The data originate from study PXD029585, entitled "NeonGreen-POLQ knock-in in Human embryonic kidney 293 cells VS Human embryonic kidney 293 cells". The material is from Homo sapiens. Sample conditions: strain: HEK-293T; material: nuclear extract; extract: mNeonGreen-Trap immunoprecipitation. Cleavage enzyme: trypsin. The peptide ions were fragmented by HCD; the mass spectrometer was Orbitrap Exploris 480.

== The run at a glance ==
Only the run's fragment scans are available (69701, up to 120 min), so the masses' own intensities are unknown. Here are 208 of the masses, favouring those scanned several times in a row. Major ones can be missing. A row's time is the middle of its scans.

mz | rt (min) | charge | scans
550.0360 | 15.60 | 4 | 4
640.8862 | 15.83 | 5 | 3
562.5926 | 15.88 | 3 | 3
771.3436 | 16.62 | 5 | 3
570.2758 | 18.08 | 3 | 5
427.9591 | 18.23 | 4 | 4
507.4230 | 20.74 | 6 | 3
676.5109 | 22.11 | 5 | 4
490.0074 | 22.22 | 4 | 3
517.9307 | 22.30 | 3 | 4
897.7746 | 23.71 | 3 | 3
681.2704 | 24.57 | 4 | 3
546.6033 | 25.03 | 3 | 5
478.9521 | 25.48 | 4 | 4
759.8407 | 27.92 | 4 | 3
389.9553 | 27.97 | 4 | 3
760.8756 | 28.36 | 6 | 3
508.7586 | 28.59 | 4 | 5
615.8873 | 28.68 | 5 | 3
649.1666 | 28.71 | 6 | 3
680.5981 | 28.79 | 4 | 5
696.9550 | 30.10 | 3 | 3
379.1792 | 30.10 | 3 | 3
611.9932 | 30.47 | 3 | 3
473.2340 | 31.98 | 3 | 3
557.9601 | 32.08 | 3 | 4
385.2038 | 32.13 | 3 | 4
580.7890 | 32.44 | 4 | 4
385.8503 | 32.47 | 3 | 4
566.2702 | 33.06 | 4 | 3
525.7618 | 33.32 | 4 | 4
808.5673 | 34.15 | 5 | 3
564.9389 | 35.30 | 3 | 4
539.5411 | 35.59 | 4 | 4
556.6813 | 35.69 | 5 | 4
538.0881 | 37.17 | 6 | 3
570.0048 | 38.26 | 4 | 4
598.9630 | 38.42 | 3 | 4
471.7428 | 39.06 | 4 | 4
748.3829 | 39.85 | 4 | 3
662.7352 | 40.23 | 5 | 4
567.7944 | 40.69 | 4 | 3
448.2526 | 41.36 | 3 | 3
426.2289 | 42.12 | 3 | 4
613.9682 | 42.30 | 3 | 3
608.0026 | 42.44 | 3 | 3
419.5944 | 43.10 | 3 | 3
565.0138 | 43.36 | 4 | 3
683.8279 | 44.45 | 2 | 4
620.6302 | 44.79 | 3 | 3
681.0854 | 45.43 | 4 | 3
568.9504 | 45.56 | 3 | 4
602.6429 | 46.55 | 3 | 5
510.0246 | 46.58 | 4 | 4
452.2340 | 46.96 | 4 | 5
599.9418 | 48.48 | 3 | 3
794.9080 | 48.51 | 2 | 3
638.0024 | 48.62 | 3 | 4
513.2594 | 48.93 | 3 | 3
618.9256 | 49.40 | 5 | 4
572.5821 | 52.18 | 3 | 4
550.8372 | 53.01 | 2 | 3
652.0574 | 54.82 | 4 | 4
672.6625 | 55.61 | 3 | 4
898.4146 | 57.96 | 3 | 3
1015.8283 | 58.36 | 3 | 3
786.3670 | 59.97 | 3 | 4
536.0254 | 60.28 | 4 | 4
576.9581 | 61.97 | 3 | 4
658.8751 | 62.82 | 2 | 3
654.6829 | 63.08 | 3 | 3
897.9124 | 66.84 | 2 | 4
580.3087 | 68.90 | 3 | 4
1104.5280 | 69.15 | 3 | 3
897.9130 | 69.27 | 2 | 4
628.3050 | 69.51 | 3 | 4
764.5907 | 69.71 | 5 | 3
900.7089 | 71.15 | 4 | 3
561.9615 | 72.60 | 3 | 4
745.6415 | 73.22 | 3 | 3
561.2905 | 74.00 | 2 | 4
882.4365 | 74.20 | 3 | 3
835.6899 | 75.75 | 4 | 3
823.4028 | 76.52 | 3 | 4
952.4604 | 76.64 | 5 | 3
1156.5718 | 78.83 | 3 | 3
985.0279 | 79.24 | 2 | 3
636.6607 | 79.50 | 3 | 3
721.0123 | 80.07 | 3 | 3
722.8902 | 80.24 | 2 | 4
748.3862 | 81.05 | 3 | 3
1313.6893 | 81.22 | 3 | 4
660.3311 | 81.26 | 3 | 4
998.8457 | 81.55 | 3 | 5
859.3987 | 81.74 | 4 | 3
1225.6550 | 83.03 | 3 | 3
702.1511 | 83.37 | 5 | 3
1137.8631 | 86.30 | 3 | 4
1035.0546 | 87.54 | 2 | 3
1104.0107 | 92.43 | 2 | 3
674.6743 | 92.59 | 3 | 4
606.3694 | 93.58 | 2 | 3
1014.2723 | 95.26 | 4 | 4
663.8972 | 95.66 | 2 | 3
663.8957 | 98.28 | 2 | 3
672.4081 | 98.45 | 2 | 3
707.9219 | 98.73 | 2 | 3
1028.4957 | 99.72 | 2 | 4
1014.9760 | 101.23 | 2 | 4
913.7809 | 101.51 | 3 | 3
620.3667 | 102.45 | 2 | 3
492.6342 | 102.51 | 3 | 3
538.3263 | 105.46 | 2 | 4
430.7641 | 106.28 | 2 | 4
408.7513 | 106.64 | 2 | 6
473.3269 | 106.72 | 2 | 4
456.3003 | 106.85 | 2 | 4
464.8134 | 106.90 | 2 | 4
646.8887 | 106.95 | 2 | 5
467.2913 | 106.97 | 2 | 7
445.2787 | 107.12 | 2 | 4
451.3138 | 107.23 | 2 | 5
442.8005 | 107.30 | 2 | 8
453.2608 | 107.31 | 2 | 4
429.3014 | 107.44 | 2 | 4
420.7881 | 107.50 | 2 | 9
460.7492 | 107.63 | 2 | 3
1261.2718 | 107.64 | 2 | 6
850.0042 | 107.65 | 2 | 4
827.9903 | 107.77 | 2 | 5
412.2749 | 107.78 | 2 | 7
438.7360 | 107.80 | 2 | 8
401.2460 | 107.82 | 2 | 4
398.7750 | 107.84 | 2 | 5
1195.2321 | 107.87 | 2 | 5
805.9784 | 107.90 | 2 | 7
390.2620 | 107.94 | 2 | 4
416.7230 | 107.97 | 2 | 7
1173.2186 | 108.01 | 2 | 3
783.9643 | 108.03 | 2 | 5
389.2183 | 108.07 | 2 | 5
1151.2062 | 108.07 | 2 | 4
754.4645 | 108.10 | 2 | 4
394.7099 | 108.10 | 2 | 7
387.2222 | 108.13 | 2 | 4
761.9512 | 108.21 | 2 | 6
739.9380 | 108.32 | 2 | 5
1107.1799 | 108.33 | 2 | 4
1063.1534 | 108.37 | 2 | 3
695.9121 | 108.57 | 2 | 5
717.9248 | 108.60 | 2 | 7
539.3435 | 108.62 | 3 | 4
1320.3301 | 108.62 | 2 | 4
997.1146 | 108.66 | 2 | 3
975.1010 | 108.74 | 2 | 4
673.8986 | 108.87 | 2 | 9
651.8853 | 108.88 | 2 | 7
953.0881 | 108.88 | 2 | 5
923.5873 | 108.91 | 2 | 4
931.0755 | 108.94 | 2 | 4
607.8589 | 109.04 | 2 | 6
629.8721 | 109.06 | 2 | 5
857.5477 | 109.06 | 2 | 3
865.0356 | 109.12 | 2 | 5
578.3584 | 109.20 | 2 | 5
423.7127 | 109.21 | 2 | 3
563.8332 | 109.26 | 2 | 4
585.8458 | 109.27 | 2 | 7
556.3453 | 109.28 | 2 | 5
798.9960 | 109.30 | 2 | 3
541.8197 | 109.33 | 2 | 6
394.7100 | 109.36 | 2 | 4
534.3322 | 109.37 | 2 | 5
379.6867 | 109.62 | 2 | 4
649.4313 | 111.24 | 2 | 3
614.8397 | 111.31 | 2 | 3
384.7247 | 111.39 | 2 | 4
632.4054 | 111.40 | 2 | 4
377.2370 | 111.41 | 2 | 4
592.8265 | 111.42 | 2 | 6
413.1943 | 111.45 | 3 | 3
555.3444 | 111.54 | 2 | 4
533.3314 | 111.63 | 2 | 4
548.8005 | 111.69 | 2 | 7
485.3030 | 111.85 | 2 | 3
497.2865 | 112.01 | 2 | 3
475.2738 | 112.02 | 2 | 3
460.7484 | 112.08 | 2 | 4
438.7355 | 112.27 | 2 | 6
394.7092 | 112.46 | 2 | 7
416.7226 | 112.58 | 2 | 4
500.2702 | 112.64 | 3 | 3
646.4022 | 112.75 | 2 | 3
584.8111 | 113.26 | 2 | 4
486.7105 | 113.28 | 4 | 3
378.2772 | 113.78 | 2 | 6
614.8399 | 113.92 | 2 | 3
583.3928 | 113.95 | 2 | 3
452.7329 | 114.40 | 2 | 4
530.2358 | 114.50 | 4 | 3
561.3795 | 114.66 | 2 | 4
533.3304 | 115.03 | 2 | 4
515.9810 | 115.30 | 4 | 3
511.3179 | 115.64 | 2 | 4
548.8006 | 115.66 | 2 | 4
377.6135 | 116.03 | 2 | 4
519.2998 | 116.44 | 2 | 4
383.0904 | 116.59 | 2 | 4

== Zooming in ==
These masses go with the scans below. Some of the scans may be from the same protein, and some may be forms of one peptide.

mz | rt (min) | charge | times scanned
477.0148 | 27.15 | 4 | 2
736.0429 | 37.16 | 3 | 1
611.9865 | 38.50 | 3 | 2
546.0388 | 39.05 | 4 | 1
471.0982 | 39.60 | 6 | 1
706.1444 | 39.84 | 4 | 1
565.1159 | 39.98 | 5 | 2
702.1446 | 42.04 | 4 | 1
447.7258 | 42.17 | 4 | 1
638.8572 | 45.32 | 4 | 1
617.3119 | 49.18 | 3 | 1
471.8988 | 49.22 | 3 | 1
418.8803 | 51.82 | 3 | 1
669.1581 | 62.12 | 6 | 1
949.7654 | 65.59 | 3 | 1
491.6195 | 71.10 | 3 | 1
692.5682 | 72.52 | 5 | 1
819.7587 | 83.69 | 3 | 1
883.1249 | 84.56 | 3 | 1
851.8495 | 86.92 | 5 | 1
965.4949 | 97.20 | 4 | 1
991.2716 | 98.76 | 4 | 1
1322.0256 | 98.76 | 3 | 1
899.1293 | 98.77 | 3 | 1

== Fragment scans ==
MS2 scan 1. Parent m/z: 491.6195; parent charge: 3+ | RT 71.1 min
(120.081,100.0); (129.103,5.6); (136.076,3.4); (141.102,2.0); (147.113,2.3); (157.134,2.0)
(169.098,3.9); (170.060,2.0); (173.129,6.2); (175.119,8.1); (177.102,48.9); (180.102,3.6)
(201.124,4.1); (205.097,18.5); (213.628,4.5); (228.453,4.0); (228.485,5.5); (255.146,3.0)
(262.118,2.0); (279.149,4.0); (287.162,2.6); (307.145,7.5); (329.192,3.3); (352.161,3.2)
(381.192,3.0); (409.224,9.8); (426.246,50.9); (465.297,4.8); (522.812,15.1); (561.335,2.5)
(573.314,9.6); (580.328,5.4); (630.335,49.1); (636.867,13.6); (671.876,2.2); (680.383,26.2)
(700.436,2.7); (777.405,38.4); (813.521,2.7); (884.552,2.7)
Peak identities: 175.12 [y1 +R], 561.34 [y5], 465.30 [y8++ +RVL], 522.81 [y9++ +D], 580.33 [y10++ +D], 636.87 [y11++ +L], 680.38 [y12++ +S], 201.12 [b2 +LS], 671.88 [y12-NH3++], 173.13 [a2]
Proposed sequence: LSLDDRVLSSLVR, 0.99
Further peaks fit a co-eluting peptide: GFFGFPGPR, 2+, precursor 491.25. Ions: 205.10 [b2], 329.19 [y3], 426.25 [y4], 573.31 [y5], 630.34 [y6], 777.41 [y7]

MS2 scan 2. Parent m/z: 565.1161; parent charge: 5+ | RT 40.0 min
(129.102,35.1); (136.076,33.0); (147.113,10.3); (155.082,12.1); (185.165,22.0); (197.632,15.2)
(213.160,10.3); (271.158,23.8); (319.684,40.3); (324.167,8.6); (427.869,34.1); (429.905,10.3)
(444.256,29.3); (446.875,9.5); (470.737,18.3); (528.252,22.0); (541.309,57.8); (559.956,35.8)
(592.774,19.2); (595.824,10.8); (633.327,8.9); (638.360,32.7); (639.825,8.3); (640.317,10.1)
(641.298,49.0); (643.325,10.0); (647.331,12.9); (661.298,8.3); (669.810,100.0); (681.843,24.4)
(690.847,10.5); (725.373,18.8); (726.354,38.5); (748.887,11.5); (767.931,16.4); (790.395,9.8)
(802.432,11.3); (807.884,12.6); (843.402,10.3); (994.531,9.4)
Peak identities: 595.82 [y11++], 429.91 [y12+++ +P], 767.93 [b14++]
Proposed sequence: ARPPPPSTLLRPHNPPGPVPM[+15.9949]APRPR, 0.60

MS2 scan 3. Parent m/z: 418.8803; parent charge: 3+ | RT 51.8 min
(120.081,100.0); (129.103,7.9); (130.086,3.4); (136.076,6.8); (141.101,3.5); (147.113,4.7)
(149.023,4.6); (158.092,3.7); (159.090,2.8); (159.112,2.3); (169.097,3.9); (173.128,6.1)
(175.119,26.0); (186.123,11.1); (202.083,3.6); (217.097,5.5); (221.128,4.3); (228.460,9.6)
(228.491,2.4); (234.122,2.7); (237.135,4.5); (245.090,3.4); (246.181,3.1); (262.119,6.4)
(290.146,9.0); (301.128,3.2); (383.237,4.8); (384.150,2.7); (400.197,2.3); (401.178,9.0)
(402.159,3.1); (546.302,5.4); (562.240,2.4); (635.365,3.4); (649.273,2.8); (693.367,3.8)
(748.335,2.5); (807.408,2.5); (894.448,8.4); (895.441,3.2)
Peak identities: 147.11 [y1 +K], 246.18 [y2 +V], 383.24 [y3 +H], 546.30 [y4 +Y], 693.37 [y5 +F], 807.41 [y6 +N], 894.45 [y7 +S], 262.12 [b2 +FN], 129.10 [y1-H2O], 130.09 [y1-NH3], 245.09 [b2-NH3], 234.12 [a2], 202.08 [SN internal], 237.14 [HV internal], 301.13 [YH internal], 400.20 [YHV internal], 562.24 [NFYH internal], 120.08 [imm F], 136.08 [imm Y]
Proposed sequence: FNVSNFYHVK, 0.99

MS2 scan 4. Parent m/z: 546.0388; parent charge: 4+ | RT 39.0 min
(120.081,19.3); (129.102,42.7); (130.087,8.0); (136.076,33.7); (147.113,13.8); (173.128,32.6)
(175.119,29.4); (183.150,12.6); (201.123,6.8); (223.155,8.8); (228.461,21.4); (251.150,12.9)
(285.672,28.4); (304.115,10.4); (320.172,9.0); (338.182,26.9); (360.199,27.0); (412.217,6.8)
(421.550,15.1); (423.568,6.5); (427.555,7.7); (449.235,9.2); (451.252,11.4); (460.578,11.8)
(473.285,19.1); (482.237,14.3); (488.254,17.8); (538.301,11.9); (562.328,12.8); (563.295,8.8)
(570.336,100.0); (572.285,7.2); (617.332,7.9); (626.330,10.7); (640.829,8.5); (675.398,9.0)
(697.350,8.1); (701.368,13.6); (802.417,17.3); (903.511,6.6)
Peak identities: 175.12 [y1 +R], 360.20 [y3 +GQ], 473.29 [y4 +I], 570.34 [y5 +P], 285.67 [y5++], 802.42 [y7 +TM], 201.12 [b2 +SL], 338.18 [b3 +H], 538.30 [b5 +LS], 626.33 [b11++], 460.58 [b12+++ +Q], 320.17 [b3-H2O], 173.13 [a2], 223.16 [LH-CO internal], 251.15 [LH internal]
Proposed sequence: SLHLSPQHITHQTMPIGQR, 0.99

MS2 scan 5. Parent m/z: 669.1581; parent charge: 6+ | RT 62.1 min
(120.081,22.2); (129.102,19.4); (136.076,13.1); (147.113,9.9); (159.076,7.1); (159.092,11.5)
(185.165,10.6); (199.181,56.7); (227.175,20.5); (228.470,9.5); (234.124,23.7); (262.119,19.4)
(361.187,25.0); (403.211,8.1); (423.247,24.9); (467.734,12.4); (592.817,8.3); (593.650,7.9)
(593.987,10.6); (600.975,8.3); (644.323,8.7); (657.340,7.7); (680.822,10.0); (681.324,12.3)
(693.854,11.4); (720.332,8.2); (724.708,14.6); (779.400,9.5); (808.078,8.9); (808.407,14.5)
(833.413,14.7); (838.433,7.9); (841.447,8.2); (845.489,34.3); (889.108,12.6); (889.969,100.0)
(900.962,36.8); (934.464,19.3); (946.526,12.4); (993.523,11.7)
Peak identities: 592.82 [y10++], 657.34 [y11++ +E], 900.96 [y15++], 600.98 [y15+++], 993.52 [y17++ +GK], 724.71 [y18+++ +W], 808.08 [y20+++ +SY], 889.11 [y23+++ +GGE], 262.12 [b2 +NF], 361.19 [b3 +V], 234.12 [a2], 120.08 [imm F], 136.08 [imm Y], 159.09 [imm W], 808.41 [y20+++ isotope]
Proposed sequence: NFVIQGGDPTGTGTGGESYWGKPFKDEFRPNLSHTGR, 0.90

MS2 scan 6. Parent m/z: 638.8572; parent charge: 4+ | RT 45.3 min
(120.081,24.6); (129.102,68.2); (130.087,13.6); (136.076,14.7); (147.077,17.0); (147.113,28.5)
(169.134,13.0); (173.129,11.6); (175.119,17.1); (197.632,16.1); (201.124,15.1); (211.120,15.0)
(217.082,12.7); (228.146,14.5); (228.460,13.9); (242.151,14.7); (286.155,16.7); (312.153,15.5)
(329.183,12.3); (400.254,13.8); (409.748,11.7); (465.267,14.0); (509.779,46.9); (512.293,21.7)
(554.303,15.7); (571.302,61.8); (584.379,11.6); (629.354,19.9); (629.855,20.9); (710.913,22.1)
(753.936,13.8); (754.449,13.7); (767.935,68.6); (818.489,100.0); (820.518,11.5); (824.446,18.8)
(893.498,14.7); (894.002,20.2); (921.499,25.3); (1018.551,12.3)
Peak identities: 175.12 [y1 +R], 571.30 [y5], 286.16 [y5++], 824.45 [y8 +GPV], 921.50 [y9 +P], 1018.55 [y10 +P], 509.78 [y10++], 228.15 [b2 +AR], 710.91 [b13++], 767.94 [b14++ +N], 512.29 [b14+++], 893.50 [b17++ +PPG], 211.12 [b2-NH3], 894.00 [b17++ isotope]
Proposed sequence: ARPPPPSTLLRPHNPPGPVPMAPR, 0.90

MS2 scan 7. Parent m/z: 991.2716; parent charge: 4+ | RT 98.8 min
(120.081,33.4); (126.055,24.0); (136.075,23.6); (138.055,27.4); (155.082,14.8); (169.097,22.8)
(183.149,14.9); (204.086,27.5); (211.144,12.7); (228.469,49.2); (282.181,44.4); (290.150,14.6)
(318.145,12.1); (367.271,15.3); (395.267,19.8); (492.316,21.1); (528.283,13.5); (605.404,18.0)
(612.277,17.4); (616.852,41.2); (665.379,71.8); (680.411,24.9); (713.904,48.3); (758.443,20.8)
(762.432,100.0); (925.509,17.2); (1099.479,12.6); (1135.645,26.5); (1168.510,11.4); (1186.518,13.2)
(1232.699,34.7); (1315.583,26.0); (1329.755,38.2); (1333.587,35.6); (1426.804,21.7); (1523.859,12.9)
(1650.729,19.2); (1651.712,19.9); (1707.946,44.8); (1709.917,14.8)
Peak identities: 680.41 [y6], 925.51 [y9 +GTS], 1135.65 [y11 +PL], 1232.70 [y12 +P], 616.85 [y12++], 1329.76 [y13 +P], 665.38 [y13++], 1426.80 [y14 +P], 713.90 [y14++], 1523.86 [y15 +P], 762.43 [y15++], 1707.95 [y17 +PS], 612.28 [b5], 1099.48 [b9], 1186.52 [b10 +S], 1333.59 [b11 +F], 1650.73 [b14 +PGY], 1168.51 [b10-H2O], 1315.58 [b11-H2O], 155.08 [PG internal], 169.10 [PA internal], 183.15 [PL-CO internal], 211.14 [PL internal], 282.18 [LPA internal], 318.15 [PGY internal], 395.27 [LPAL internal], 492.32 [PLPAL internal], 528.28 [PGYPL internal], 605.40 [PLPALI internal], 120.08 [imm F], 136.08 [imm Y]
Proposed sequence: LTHMEPQDFSFPGYPLPALIPSPPPPPLGTSPPLTPR, 0.90

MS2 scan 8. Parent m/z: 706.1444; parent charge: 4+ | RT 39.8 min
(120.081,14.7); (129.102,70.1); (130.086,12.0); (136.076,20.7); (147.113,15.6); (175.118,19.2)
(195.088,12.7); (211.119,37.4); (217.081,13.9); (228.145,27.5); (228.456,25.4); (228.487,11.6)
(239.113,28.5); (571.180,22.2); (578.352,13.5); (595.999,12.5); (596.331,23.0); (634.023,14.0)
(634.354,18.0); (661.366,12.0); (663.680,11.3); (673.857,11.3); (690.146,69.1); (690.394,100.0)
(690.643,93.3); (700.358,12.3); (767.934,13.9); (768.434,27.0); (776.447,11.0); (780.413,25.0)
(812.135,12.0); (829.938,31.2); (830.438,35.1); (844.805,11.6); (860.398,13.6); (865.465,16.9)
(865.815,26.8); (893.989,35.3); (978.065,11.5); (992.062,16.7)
Against scan 6, this peptide measures about 269.15 Da heavier. The peaks in common include that scan's b2, b14++ and y1.
Peak identities: 175.12 [y1 +R], 768.43 [y21+++], 865.47 [y24+++ +PPP], 228.15 [b2 +AR], 767.93 [b14++], 596.00 [b17+++ +PPG], 661.37 [b19+++ +PV], 776.45 [y7-CH4SO], 211.12 [b2-NH3], 690.15 [prec-CH4SO++++], 596.33 [b17+++ isotope], 690.39 [prec-CH4SO++++ isotope], 690.64 [prec-CH4SO++++ 2nd isotope]
Proposed sequence: ARPPPPSTLLRPHNPPGPVPM[+15.9949]APRPR, 0.60

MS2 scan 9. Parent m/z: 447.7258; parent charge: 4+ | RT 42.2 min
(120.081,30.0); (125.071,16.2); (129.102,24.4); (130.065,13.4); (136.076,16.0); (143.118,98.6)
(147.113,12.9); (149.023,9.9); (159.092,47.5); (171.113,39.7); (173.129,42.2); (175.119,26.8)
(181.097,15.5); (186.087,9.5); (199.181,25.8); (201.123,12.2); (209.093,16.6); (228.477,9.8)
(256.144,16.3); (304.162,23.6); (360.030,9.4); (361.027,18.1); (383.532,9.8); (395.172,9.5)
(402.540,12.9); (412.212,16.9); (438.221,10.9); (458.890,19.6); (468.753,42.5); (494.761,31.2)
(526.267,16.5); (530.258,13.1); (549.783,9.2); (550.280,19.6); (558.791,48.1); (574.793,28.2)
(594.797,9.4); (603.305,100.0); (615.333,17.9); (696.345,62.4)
Peak identities: 175.12 [y1 +R], 304.16 [y2 +E], 530.26 [y4 +PE], 412.21 [y6++ +HR], 468.75 [y7++ +L], 526.27 [y8++ +D], 574.79 [y9++ +P], 383.53 [y9+++], 603.31 [y10++ +G], 402.54 [y10+++], 696.35 [y11++ +W], 171.11 [b2 +AV], 594.80 [y10-NH3++], 143.12 [a2], 159.09 [imm W]
Proposed sequence: AVEPWGPDLHRPEER, 0.99

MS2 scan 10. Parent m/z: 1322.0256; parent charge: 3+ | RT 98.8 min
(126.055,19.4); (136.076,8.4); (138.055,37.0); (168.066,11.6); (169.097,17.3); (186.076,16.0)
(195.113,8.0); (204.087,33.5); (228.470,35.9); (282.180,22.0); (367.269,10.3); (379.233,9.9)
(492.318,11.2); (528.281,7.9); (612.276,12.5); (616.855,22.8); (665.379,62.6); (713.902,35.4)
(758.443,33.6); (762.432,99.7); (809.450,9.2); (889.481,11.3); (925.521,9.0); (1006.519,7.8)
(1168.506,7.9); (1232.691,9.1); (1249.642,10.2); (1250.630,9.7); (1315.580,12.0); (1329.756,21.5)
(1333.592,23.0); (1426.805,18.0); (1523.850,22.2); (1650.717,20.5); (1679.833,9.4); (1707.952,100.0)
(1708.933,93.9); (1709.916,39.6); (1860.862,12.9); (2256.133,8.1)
Peak identities: 925.52 [y9], 1232.69 [y12 +PPL], 616.86 [y12++], 1329.76 [y13 +P], 665.38 [y13++], 1426.81 [y14 +P], 713.90 [y14++], 1523.85 [y15 +P], 762.43 [y15++], 1707.95 [y17 +PS], 612.28 [b5], 1333.59 [b11], 1650.72 [b14 +PGY], 1860.86 [b16 +PL], 1168.51 [b10-H2O], 1315.58 [b11-H2O], 169.10 [PA internal], 195.11 [PP internal], 282.18 [LPA internal], 379.23 [PLPA internal], 492.32 [PLPAL internal], 528.28 [PGYPL internal], 136.08 [imm Y]
Proposed sequence: LTHMEPQDFSFPGYPLPALIPSPPPPPLGTSPPLTPR selected as M+2, 0.90

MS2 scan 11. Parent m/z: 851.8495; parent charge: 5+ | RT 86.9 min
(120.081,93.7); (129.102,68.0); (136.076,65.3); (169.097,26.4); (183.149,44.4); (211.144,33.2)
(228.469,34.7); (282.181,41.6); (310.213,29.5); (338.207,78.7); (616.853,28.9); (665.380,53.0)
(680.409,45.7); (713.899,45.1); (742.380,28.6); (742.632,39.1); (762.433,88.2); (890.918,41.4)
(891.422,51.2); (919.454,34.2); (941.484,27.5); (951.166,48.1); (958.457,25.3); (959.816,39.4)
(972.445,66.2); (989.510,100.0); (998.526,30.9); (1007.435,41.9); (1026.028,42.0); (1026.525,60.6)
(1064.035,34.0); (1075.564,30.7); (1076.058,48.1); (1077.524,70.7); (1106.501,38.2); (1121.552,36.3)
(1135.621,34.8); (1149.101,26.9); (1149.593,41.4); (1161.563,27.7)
Against scan 7, this peptide measures about 293.15 Da heavier. Shared peaks include that scan's y6, y12++, y13++, y14++ and y15++.
Peak identities: 680.41 [y6], 616.85 [y12++], 665.38 [y13++ +P], 713.90 [y14++ +P], 762.43 [y15++ +P], 890.92 [b15++], 972.45 [b16++ +Y], 1077.52 [b18++ +PL], 1161.56 [b20++ +PA], 282.18 [LPA internal], 120.08 [imm F], 136.08 [imm Y], 891.42 [b15++ isotope]
Proposed sequence: HRLTHMEPQDFSFPGYPLPALIPSPPPPPLGTSPPLTPR, 0.60

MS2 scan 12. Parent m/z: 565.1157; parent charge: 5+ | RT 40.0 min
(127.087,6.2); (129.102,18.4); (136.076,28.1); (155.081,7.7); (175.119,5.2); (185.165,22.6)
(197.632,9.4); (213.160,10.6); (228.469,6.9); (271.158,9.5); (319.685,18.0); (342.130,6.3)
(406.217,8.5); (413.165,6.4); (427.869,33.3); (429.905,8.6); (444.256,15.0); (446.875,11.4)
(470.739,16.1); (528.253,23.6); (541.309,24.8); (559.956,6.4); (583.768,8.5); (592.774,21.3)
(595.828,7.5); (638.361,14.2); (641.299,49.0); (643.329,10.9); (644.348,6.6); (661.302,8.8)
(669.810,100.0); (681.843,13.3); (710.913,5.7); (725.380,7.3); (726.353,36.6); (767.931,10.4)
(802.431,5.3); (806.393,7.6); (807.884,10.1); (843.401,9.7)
Against scan 6, the neutral mass is about 269.14 Da heavier. Recurring here: that scan's b13++, b14++ and y1. Moved by the same mass, divided by the ion's charge: that scan's y10++ to 644.35 (y12++ here).
Peak identities: 175.12 [y1 +R], 595.83 [y11++], 644.35 [y12++ +P], 429.91 [y12+++], 710.91 [b13++], 767.93 [b14++ +N]
Proposed sequence: ARPPPPSTLLRPHNPPGPVPM[+15.9949]APRPR, 0.60

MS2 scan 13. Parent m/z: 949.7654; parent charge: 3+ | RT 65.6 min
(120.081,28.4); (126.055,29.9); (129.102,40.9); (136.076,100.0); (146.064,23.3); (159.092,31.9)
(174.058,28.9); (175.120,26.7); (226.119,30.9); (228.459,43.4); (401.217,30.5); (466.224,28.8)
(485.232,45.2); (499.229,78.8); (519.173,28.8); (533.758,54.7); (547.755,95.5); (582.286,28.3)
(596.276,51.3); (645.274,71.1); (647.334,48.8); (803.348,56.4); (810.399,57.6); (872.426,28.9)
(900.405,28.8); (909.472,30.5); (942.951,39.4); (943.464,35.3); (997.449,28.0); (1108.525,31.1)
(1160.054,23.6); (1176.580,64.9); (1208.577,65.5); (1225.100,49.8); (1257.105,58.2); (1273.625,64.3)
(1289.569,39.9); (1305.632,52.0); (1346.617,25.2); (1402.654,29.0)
Peak identities: 872.43 [y7], 1289.57 [y11], 1402.65 [y12 +L], 942.95 [y17++], 1108.53 [y20++ +AEM], 174.06 [b1 +[+42.0106]-M], 519.17 [b4 +ETD], 129.10 [y1-H2O], 146.06 [a1], 120.08 [imm F]
Proposed sequence: [+42.0106]-METDLAEMPEKGALSSQDSPHFQEK, 0.90

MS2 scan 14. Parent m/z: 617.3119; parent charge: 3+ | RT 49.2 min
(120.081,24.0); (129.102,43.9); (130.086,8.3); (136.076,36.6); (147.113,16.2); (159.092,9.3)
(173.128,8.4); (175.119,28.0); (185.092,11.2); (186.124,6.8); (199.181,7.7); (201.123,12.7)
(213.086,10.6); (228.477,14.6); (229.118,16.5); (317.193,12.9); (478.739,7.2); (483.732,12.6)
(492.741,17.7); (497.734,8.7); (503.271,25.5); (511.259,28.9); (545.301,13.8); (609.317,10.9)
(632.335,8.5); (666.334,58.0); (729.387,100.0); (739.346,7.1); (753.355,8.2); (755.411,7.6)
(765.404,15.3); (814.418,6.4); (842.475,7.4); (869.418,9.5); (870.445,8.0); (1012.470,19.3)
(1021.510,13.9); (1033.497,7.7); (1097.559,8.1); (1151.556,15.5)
Peak identities: 175.12 [y1 +R], 317.19 [y3 +AA], 503.27 [y4 +W], 666.33 [y5 +Y], 765.40 [y6 +V], 1151.56 [y11], 229.12 [b2 +ID], 753.36 [y14-NH3++], 201.12 [a2], 136.08 [imm Y], 159.09 [imm W]
Proposed sequence: IDVQDKGGSNAVYWAAR, 0.90

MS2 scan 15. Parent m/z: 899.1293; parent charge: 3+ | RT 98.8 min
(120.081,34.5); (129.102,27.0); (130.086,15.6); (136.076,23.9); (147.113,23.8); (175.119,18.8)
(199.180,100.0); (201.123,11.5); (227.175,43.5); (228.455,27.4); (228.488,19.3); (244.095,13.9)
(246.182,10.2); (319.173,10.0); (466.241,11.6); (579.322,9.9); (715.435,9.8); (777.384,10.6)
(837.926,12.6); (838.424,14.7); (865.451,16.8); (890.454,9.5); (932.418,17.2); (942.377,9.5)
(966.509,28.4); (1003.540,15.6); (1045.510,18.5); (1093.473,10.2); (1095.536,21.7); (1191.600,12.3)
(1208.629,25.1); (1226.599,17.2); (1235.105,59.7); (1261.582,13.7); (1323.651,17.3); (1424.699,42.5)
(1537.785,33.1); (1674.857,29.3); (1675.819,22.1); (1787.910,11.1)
Peak identities: 175.12 [y1 +R], 319.17 [y3 +SG], 466.24 [y4 +F], 579.32 [y5 +L], 865.45 [y8 +GTQ], 966.51 [y9 +T], 1095.54 [y10 +E], 1208.63 [y11 +L], 1323.65 [y12 +D], 1424.70 [y13 +T], 1537.79 [y14 +L], 1674.86 [y15 +H], 837.93 [y15++], 1191.60 [y22++], 1235.11 [y23++ +S], 227.18 [b2 +IL], 1226.60 [y23-NH3++], 199.18 [a2], 201.12 [LS internal], 120.08 [imm F], 838.42 [y15++ isotope]
Proposed sequence: ILSGGFDFALHLTDLETGTQLFSGR, 0.99

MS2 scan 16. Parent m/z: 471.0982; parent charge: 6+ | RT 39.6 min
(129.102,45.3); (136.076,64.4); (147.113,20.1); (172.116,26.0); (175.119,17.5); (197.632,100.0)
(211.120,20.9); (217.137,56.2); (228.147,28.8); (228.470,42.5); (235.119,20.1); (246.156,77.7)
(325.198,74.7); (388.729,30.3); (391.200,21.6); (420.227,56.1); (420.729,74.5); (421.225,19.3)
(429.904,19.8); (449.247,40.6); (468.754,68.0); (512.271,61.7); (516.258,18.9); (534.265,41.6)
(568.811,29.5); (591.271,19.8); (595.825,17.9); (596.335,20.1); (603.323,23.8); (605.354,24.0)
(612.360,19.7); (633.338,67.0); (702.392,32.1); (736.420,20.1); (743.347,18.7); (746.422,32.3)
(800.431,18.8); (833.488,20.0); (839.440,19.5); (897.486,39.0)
Relative to scan 6, the neutral mass is about 269.15 Da heavier. Shared peaks include that scan's b2 and y1. Shifted by that mass, divided by the ion's charge: that scan's y5++ to 420.73 (y7++ here).
Peak identities: 175.12 [y1 +R], 420.73 [y7++], 595.83 [y11++], 429.90 [y12+++ +P], 228.15 [b2 +AR], 325.20 [b3 +P], 388.73 [y7-CH4SO++], 211.12 [b2-NH3], 702.39 [b13-NH3++]
Proposed sequence: ARPPPPSTLLRPHNPPGPVPM[+15.9949]APRPR, 0.60

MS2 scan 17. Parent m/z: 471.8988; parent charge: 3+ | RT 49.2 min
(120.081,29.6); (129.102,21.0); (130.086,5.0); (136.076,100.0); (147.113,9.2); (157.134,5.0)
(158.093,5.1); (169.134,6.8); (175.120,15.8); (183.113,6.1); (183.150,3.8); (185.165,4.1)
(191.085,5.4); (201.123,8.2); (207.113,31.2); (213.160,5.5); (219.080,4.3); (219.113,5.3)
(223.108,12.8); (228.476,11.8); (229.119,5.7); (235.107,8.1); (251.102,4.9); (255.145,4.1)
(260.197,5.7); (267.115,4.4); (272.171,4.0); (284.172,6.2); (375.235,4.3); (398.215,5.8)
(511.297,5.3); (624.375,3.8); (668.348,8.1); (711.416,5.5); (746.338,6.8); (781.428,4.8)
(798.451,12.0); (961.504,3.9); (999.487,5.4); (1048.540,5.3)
Peak identities: 147.11 [y1 +K], 284.17 [y2 +H], 398.22 [y3 +N], 511.30 [y4 +I], 624.38 [y5 +L], 711.42 [y6 +S], 798.45 [y7 +S], 961.50 [y8 +Y], 1048.54 [y9 +S], 235.11 [b2 +AY], 129.10 [y1-H2O], 130.09 [y1-NH3], 781.43 [y7-NH3], 207.11 [a2], 183.11 [SL-H2O internal], 191.09 [MS-CO internal], 201.12 [SL internal], 219.08 [MS internal], 223.11 [SY-CO internal], 251.10 [SY internal], 136.08 [imm Y]
Proposed sequence: AYMSYSSLINHK, 0.99

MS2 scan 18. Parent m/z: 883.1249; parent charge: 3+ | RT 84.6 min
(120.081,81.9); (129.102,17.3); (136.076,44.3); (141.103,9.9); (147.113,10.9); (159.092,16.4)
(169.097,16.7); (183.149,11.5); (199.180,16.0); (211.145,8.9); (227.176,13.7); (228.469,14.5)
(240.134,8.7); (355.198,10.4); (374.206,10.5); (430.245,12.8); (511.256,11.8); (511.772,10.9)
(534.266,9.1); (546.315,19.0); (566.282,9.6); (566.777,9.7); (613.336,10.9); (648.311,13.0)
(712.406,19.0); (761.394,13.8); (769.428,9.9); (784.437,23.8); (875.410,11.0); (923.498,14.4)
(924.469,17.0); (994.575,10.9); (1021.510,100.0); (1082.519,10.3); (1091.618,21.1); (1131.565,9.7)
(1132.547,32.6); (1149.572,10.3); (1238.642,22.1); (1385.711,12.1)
Peak identities: 147.11 [y1 +K], 534.27 [y4 +SHY], 648.31 [y5 +N], 761.39 [y6 +L], 1021.51 [y8 +PY], 511.26 [y8++], 1149.57 [y9 +Q], 169.10 [b2 +AP], 240.13 [b3 +A], 613.34 [b6 +PLY], 712.41 [b7 +V], 769.43 [b8 +G], 923.50 [b10 +PG], 1238.64 [b13 +VSE], 1385.71 [b14 +F], 129.10 [y1-H2O], 1131.57 [y9-H2O], 1132.55 [y9-NH3], 566.28 [y9-H2O++], 566.78 [y9-NH3++], 141.10 [a2], 183.15 [PL-CO internal], 211.15 [PL internal], 374.21 [PLY internal], 120.08 [imm F], 136.08 [imm Y]
Proposed sequence: APAPLYVGPGVSEFIQPYLNSHYK, 0.99
Further peaks fit a co-eluting peptide: QVLVHWGFYPDSYDTWVHSNDVDAEIEDPPIPEKPWK, 5+, precursor 882.62. Ions: 430.25 [y3], 784.44 [y6], 994.58 [y8], 1091.62 [y9]

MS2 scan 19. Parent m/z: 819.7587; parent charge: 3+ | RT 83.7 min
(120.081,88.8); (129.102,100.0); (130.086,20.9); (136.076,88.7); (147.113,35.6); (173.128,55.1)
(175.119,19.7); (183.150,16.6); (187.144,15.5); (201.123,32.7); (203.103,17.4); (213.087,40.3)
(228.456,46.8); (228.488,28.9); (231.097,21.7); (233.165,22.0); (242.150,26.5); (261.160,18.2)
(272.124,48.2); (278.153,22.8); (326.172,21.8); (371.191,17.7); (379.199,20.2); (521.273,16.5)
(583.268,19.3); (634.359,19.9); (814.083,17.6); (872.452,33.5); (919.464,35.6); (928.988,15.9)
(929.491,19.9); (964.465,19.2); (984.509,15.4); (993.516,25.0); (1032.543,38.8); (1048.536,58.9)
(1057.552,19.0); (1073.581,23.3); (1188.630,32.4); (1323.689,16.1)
Peak identities: 147.11 [y1 +K], 278.15 [y2 +M], 379.20 [y3 +T], 521.27 [y5 +AA], 634.36 [y6 +L], 1048.54 [y10], 1323.69 [y12 +FK], 872.45 [y15++ +YKE], 928.99 [y16++ +L], 993.52 [y17++ +E], 1057.55 [y18++ +Q], 231.10 [b2 +ET], 129.10 [y1-H2O], 130.09 [y1-NH3], 984.51 [y17-H2O++], 213.09 [b2-H2O], 326.17 [b3-H2O], 583.27 [b5-H2O], 203.10 [a2], 814.08 [prec-NH3+++], 242.15 [LQ internal], 371.19 [LQE internal], 120.08 [imm F], 136.08 [imm Y], 929.49 [y16++ isotope]
Proposed sequence: ETLQELYKEFKGDEILAATMK, 0.99

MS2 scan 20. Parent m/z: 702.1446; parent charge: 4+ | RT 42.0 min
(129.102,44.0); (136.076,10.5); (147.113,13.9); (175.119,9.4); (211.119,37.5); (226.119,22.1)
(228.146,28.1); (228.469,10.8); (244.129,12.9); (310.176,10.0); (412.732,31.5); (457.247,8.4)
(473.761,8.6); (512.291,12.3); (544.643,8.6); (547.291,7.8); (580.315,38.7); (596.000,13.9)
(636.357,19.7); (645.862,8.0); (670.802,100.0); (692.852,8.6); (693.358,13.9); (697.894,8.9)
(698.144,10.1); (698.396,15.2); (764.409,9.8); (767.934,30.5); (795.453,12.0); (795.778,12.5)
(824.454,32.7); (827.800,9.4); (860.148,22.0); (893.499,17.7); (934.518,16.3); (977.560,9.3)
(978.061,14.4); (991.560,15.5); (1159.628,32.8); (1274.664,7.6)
Relative to scan 6, the neutral mass is about 253.15 Da heavier. Recurring here: scan 6's b2, b14++, b14+++, b17++ and y1. Moved by the same mass, divided by the ion's charge: scan 6's y5 to 824.45 (y7 here), y5++ to 412.73 (y7++ here), y10++ to 636.36 (y12++ here).
Peak identities: 175.12 [y1 +R], 824.45 [y7], 412.73 [y7++], 636.36 [y12++], 827.80 [y23+++], 860.15 [y24+++ +P], 228.15 [b2 +AR], 767.93 [b14++], 512.29 [b14+++], 544.64 [b15+++ +P], 893.50 [b17++ +PG], 596.00 [b17+++], 991.56 [b19++ +PV], 211.12 [b2-NH3], 697.89 [prec-NH3++++], 698.14 [prec-NH3++++ isotope], 698.40 [prec-NH3++++ 2nd isotope]
Proposed sequence: ARPPPPSTLLRPHNPPGPVPMAPRPR, 0.90

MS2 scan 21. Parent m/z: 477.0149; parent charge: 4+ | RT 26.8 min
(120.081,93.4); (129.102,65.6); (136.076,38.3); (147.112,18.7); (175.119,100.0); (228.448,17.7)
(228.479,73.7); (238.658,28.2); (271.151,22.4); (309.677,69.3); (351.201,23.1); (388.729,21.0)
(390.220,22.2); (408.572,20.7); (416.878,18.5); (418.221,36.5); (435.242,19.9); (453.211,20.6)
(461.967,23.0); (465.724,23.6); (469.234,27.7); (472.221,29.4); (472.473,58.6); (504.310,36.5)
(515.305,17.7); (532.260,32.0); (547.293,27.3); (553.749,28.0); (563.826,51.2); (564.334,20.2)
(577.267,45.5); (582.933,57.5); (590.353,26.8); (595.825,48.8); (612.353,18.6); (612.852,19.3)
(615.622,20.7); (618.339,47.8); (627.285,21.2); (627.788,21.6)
Peak identities: 175.12 [y1 +R], 547.29 [y10++], 595.83 [y11++ +P], 504.31 [b4], 618.34 [b5 +N], 309.68 [b5++], 435.24 [b8++ +PPG], 515.31 [y10-CH4SO++], 563.83 [y11-CH4SO++], 590.35 [a5], 351.20 [PGPV internal]
Proposed sequence: LRPHNPPGPVPM[+15.9949]APRPR, 0.75

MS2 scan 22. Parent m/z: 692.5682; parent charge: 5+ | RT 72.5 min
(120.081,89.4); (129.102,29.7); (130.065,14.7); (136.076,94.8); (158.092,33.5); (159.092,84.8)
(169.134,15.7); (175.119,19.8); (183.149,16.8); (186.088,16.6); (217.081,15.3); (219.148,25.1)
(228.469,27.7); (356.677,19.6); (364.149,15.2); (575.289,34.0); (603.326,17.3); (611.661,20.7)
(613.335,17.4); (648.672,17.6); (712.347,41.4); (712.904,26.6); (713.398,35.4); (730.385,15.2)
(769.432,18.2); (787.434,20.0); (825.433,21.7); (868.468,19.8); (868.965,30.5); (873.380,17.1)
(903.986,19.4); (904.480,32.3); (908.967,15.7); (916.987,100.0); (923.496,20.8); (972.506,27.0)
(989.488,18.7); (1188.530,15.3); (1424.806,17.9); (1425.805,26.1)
Compared with scan 18, the neutral mass is about 811.45 Da heavier. Recurring here: scan 18's b6, b8 and b10. Shifted by that mass, divided by the ion's charge: scan 18's y8++ to 916.99 (y15++ here).
Peak identities: 730.39 [y12++], 868.47 [y14++ +YL], 916.99 [y15++ +P], 611.66 [y15+++], 613.34 [b6], 769.43 [b8 +VG], 923.50 [b10 +PG], 129.10 [y1-H2O], 972.51 [y16-NH3++], 364.15 [SEF internal], 120.08 [imm F], 136.08 [imm Y], 868.97 [y14++ isotope]
Proposed sequence: APAPLYVGPGVSEFIQPYLNSHYKETTVPRK, 0.60
Further peaks fit a co-eluting peptide: NAQGKDQMWYEDALASSHPIILYLHGNAGTR, 5+, precursor 692.14. Ions: 175.12 [y1], 186.09 [b2], 575.29 [y6], 712.35 [y7], 825.43 [y8], 1424.81 [y13]

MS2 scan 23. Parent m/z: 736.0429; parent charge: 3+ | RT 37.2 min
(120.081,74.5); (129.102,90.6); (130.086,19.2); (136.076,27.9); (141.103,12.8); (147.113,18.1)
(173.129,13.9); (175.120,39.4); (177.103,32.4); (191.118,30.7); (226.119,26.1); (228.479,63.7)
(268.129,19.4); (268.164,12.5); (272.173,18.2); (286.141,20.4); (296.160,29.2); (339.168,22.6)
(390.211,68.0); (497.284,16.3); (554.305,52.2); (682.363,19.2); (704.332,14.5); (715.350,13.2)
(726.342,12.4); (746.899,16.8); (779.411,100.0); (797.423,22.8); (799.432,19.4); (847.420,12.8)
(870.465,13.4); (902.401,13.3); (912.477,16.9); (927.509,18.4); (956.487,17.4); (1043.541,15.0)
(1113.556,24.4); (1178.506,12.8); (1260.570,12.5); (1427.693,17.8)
Peak identities: 175.12 [y1 +R], 497.28 [y5], 554.31 [y6 +G], 682.36 [y7 +Q], 779.41 [y8 +P], 390.21 [y8++], 746.90 [y15++], 797.42 [y16++ +T], 912.48 [y18++ +TE], 296.16 [b3 +[-17.0265]-QAL], 1427.69 [b14], 268.16 [a3], 226.12 [PAG internal]
Proposed sequence: [-17.0265]-QALSTETGKGKDVEPQGPPAGR, 0.90

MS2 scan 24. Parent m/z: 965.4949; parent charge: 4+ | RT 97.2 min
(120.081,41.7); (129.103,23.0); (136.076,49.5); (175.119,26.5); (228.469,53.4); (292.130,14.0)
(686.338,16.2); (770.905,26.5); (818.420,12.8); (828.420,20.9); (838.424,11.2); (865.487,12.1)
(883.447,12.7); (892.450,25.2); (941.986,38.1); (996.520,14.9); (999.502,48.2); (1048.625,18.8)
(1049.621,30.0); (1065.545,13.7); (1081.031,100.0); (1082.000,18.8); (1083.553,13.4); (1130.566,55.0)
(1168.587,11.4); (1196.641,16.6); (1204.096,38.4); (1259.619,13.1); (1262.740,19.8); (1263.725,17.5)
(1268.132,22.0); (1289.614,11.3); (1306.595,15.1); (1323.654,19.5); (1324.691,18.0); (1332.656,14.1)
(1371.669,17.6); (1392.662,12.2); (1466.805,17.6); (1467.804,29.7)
Peak identities: 175.12 [y1 +R], 770.91 [y13++], 828.42 [y14++ +D], 892.45 [y15++ +Q], 941.99 [y16++ +V], 999.50 [y17++ +D], 1081.03 [y18++ +Y], 1130.57 [y19++ +V], 1204.10 [y20++ +F], 1268.13 [y21++ +Q], 1168.59 [y30+++], 865.49 [b8], 996.52 [b9 +M], 1083.55 [b10 +S], 1196.64 [b11 +L], 1324.69 [b12 +Q], 883.45 [y15-H2O++], 1259.62 [y21-NH3++], 1323.65 [y22-NH3++], 1065.55 [b10-H2O], 120.08 [imm F], 136.08 [imm Y]
Proposed sequence: KLNGPNQLMSLQQFVYDVQDQLNPLASEEDLRR, 0.90

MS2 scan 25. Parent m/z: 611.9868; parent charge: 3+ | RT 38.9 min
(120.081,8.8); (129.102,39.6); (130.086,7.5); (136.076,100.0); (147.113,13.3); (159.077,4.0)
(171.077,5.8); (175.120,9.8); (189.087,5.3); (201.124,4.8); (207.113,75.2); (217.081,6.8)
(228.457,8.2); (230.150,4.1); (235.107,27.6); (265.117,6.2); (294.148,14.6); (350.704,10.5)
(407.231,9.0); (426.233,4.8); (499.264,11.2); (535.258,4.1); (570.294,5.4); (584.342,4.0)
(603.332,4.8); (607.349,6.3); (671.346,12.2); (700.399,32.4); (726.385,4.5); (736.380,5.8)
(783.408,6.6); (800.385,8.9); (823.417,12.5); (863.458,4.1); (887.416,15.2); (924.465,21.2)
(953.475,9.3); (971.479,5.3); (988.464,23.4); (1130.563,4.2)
Peak identities: 147.11 [y1 +K], 700.40 [y6], 350.70 [y6++], 863.46 [y7 +Y], 499.26 [b4], 726.39 [b6 +IN], 783.41 [b7 +G], 971.48 [b9 +TS], 129.10 [y1-H2O], 130.09 [y1-NH3], 120.08 [b2-NH3++], 953.48 [b9-H2O], 426.23 [PSLQ internal], 136.08 [imm Y]
Proposed sequence: RVENINGTSYPSLQQK, 0.90
Further peaks fit a co-eluting peptide: AYTSETYLM[+15.9949]K, 2+, precursor 611.79. Ions: 235.11 [b2], 294.15 [y2], 407.23 [y3], 570.29 [y4], 671.35 [y5], 800.39 [y6], 887.42 [y7], 988.46 [y8]

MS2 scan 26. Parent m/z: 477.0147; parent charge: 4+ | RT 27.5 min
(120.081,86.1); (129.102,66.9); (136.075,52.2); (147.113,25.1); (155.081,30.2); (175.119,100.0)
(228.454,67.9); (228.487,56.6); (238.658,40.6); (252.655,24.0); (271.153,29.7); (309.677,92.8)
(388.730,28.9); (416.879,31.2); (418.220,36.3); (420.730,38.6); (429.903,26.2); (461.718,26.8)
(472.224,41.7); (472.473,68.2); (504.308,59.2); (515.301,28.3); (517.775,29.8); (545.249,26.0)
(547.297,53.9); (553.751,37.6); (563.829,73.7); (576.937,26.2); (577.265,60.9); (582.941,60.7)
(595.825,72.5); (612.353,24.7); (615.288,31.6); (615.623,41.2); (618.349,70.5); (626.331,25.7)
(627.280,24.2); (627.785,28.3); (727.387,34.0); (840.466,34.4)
Peak identities: 175.12 [y1 +R], 420.73 [y7++], 547.30 [y10++ +GPV], 595.83 [y11++ +P], 429.90 [y12+++ +P], 504.31 [b4], 252.66 [b4++], 618.35 [b5 +N], 309.68 [b5++], 388.73 [y7-CH4SO++], 515.30 [y10-CH4SO++], 563.83 [y11-CH4SO++]
Proposed sequence: LRPHNPPGPVPM[+15.9949]APRPR, 0.85

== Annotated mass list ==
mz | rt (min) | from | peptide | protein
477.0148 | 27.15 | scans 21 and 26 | LRPHNPPGPVPM[+15.9949]APRPR | ZNF48
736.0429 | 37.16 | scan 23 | [-17.0265]-QALSTETGKGKDVEPQGPPAGR | WDR25
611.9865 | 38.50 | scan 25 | RVENINGTSYPSLQQK | ZFP62
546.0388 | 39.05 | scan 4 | SLHLSPQHITHQTMPIGQR | ZFP62
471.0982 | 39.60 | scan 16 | ARPPPPSTLLRPHNPPGPVPM[+15.9949]APRPR (uncertain) | ZNF48, if the peptide is right
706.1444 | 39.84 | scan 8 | ARPPPPSTLLRPHNPPGPVPM[+15.9949]APRPR (uncertain) | ZNF48, if the peptide is right
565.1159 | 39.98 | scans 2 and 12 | ARPPPPSTLLRPHNPPGPVPM[+15.9949]APRPR (uncertain) | ZNF48, if the peptide is right
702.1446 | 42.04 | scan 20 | ARPPPPSTLLRPHNPPGPVPMAPRPR | ZNF48
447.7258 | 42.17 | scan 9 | AVEPWGPDLHRPEER | ZNF48
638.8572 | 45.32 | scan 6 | ARPPPPSTLLRPHNPPGPVPMAPR | ZNF48
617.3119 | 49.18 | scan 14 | IDVQDKGGSNAVYWAAR | DAPK1
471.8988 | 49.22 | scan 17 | AYMSYSSLINHK | ZFP62
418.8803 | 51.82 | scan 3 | FNVSNFYHVK | PPIL2
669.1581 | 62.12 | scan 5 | NFVIQGGDPTGTGTGGESYWGKPFKDEFRPNLSHTGR | PPIL2
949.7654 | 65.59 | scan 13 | [+42.0106]-METDLAEMPEKGALSSQDSPHFQEK | ZNF286A
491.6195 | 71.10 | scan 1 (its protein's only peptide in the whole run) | LSLDDRVLSSLVR | POP5 (rests on one peptide)
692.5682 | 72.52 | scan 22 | APAPLYVGPGVSEFIQPYLNSHYKETTVPRK (uncertain) | WDR25, if the peptide is right
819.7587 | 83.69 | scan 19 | ETLQELYKEFKGDEILAATMK | PPIL2
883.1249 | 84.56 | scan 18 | APAPLYVGPGVSEFIQPYLNSHYK | WDR25
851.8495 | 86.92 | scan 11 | HRLTHMEPQDFSFPGYPLPALIPSPPPPPLGTSPPLTPR (uncertain) | ZNF48, if the peptide is right
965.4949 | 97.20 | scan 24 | KLNGPNQLMSLQQFVYDVQDQLNPLASEEDLRR | DAPK1
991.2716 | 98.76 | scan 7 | LTHMEPQDFSFPGYPLPALIPSPPPPPLGTSPPLTPR | ZNF48
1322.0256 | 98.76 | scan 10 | LTHMEPQDFSFPGYPLPALIPSPPPPPLGTSPPLTPR selected as M+2 | ZNF48
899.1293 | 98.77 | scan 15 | ILSGGFDFALHLTDLETGTQLFSGR | WDR25

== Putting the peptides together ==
- Scans 3, 5 and 19: 3 peptides of RING-type E3 ubiquitin-protein ligase PPIL2 (PPIL2, Q13356). These scans cover residues 167-176, 206-226 and 327-363 of its 520 residues.
- Scans 4, 17 and 25: 3 peptides of Zinc finger protein 62 homolog (ZFP62, Q8NB50). These scans cover residues 93-111, 118-133 and 205-216 of its 900 residues.
- Scans 6, 7, 9, 10, 20 and 26: 5 peptides of Zinc finger protein 48 (ZNF48, Q96MX3). These scans cover residues 4-18, 379-415 and 506-531 of its 618 residues. Scans 2, 8, 11, 12, 16 and 21 may belong here too.
- Scans 14 and 24: 2 peptides of Death-associated protein kinase 1 (DAPK1, P53355). These scans cover residues 405-421 and 978-1010 of its 1430 residues.
- Scans 15, 18 and 23: 3 peptides of WD repeat-containing protein 25 (WDR25, Q64LD2). These scans cover residues 185-230 and 307-331 of its 544 residues. Scan 22 may belong here too.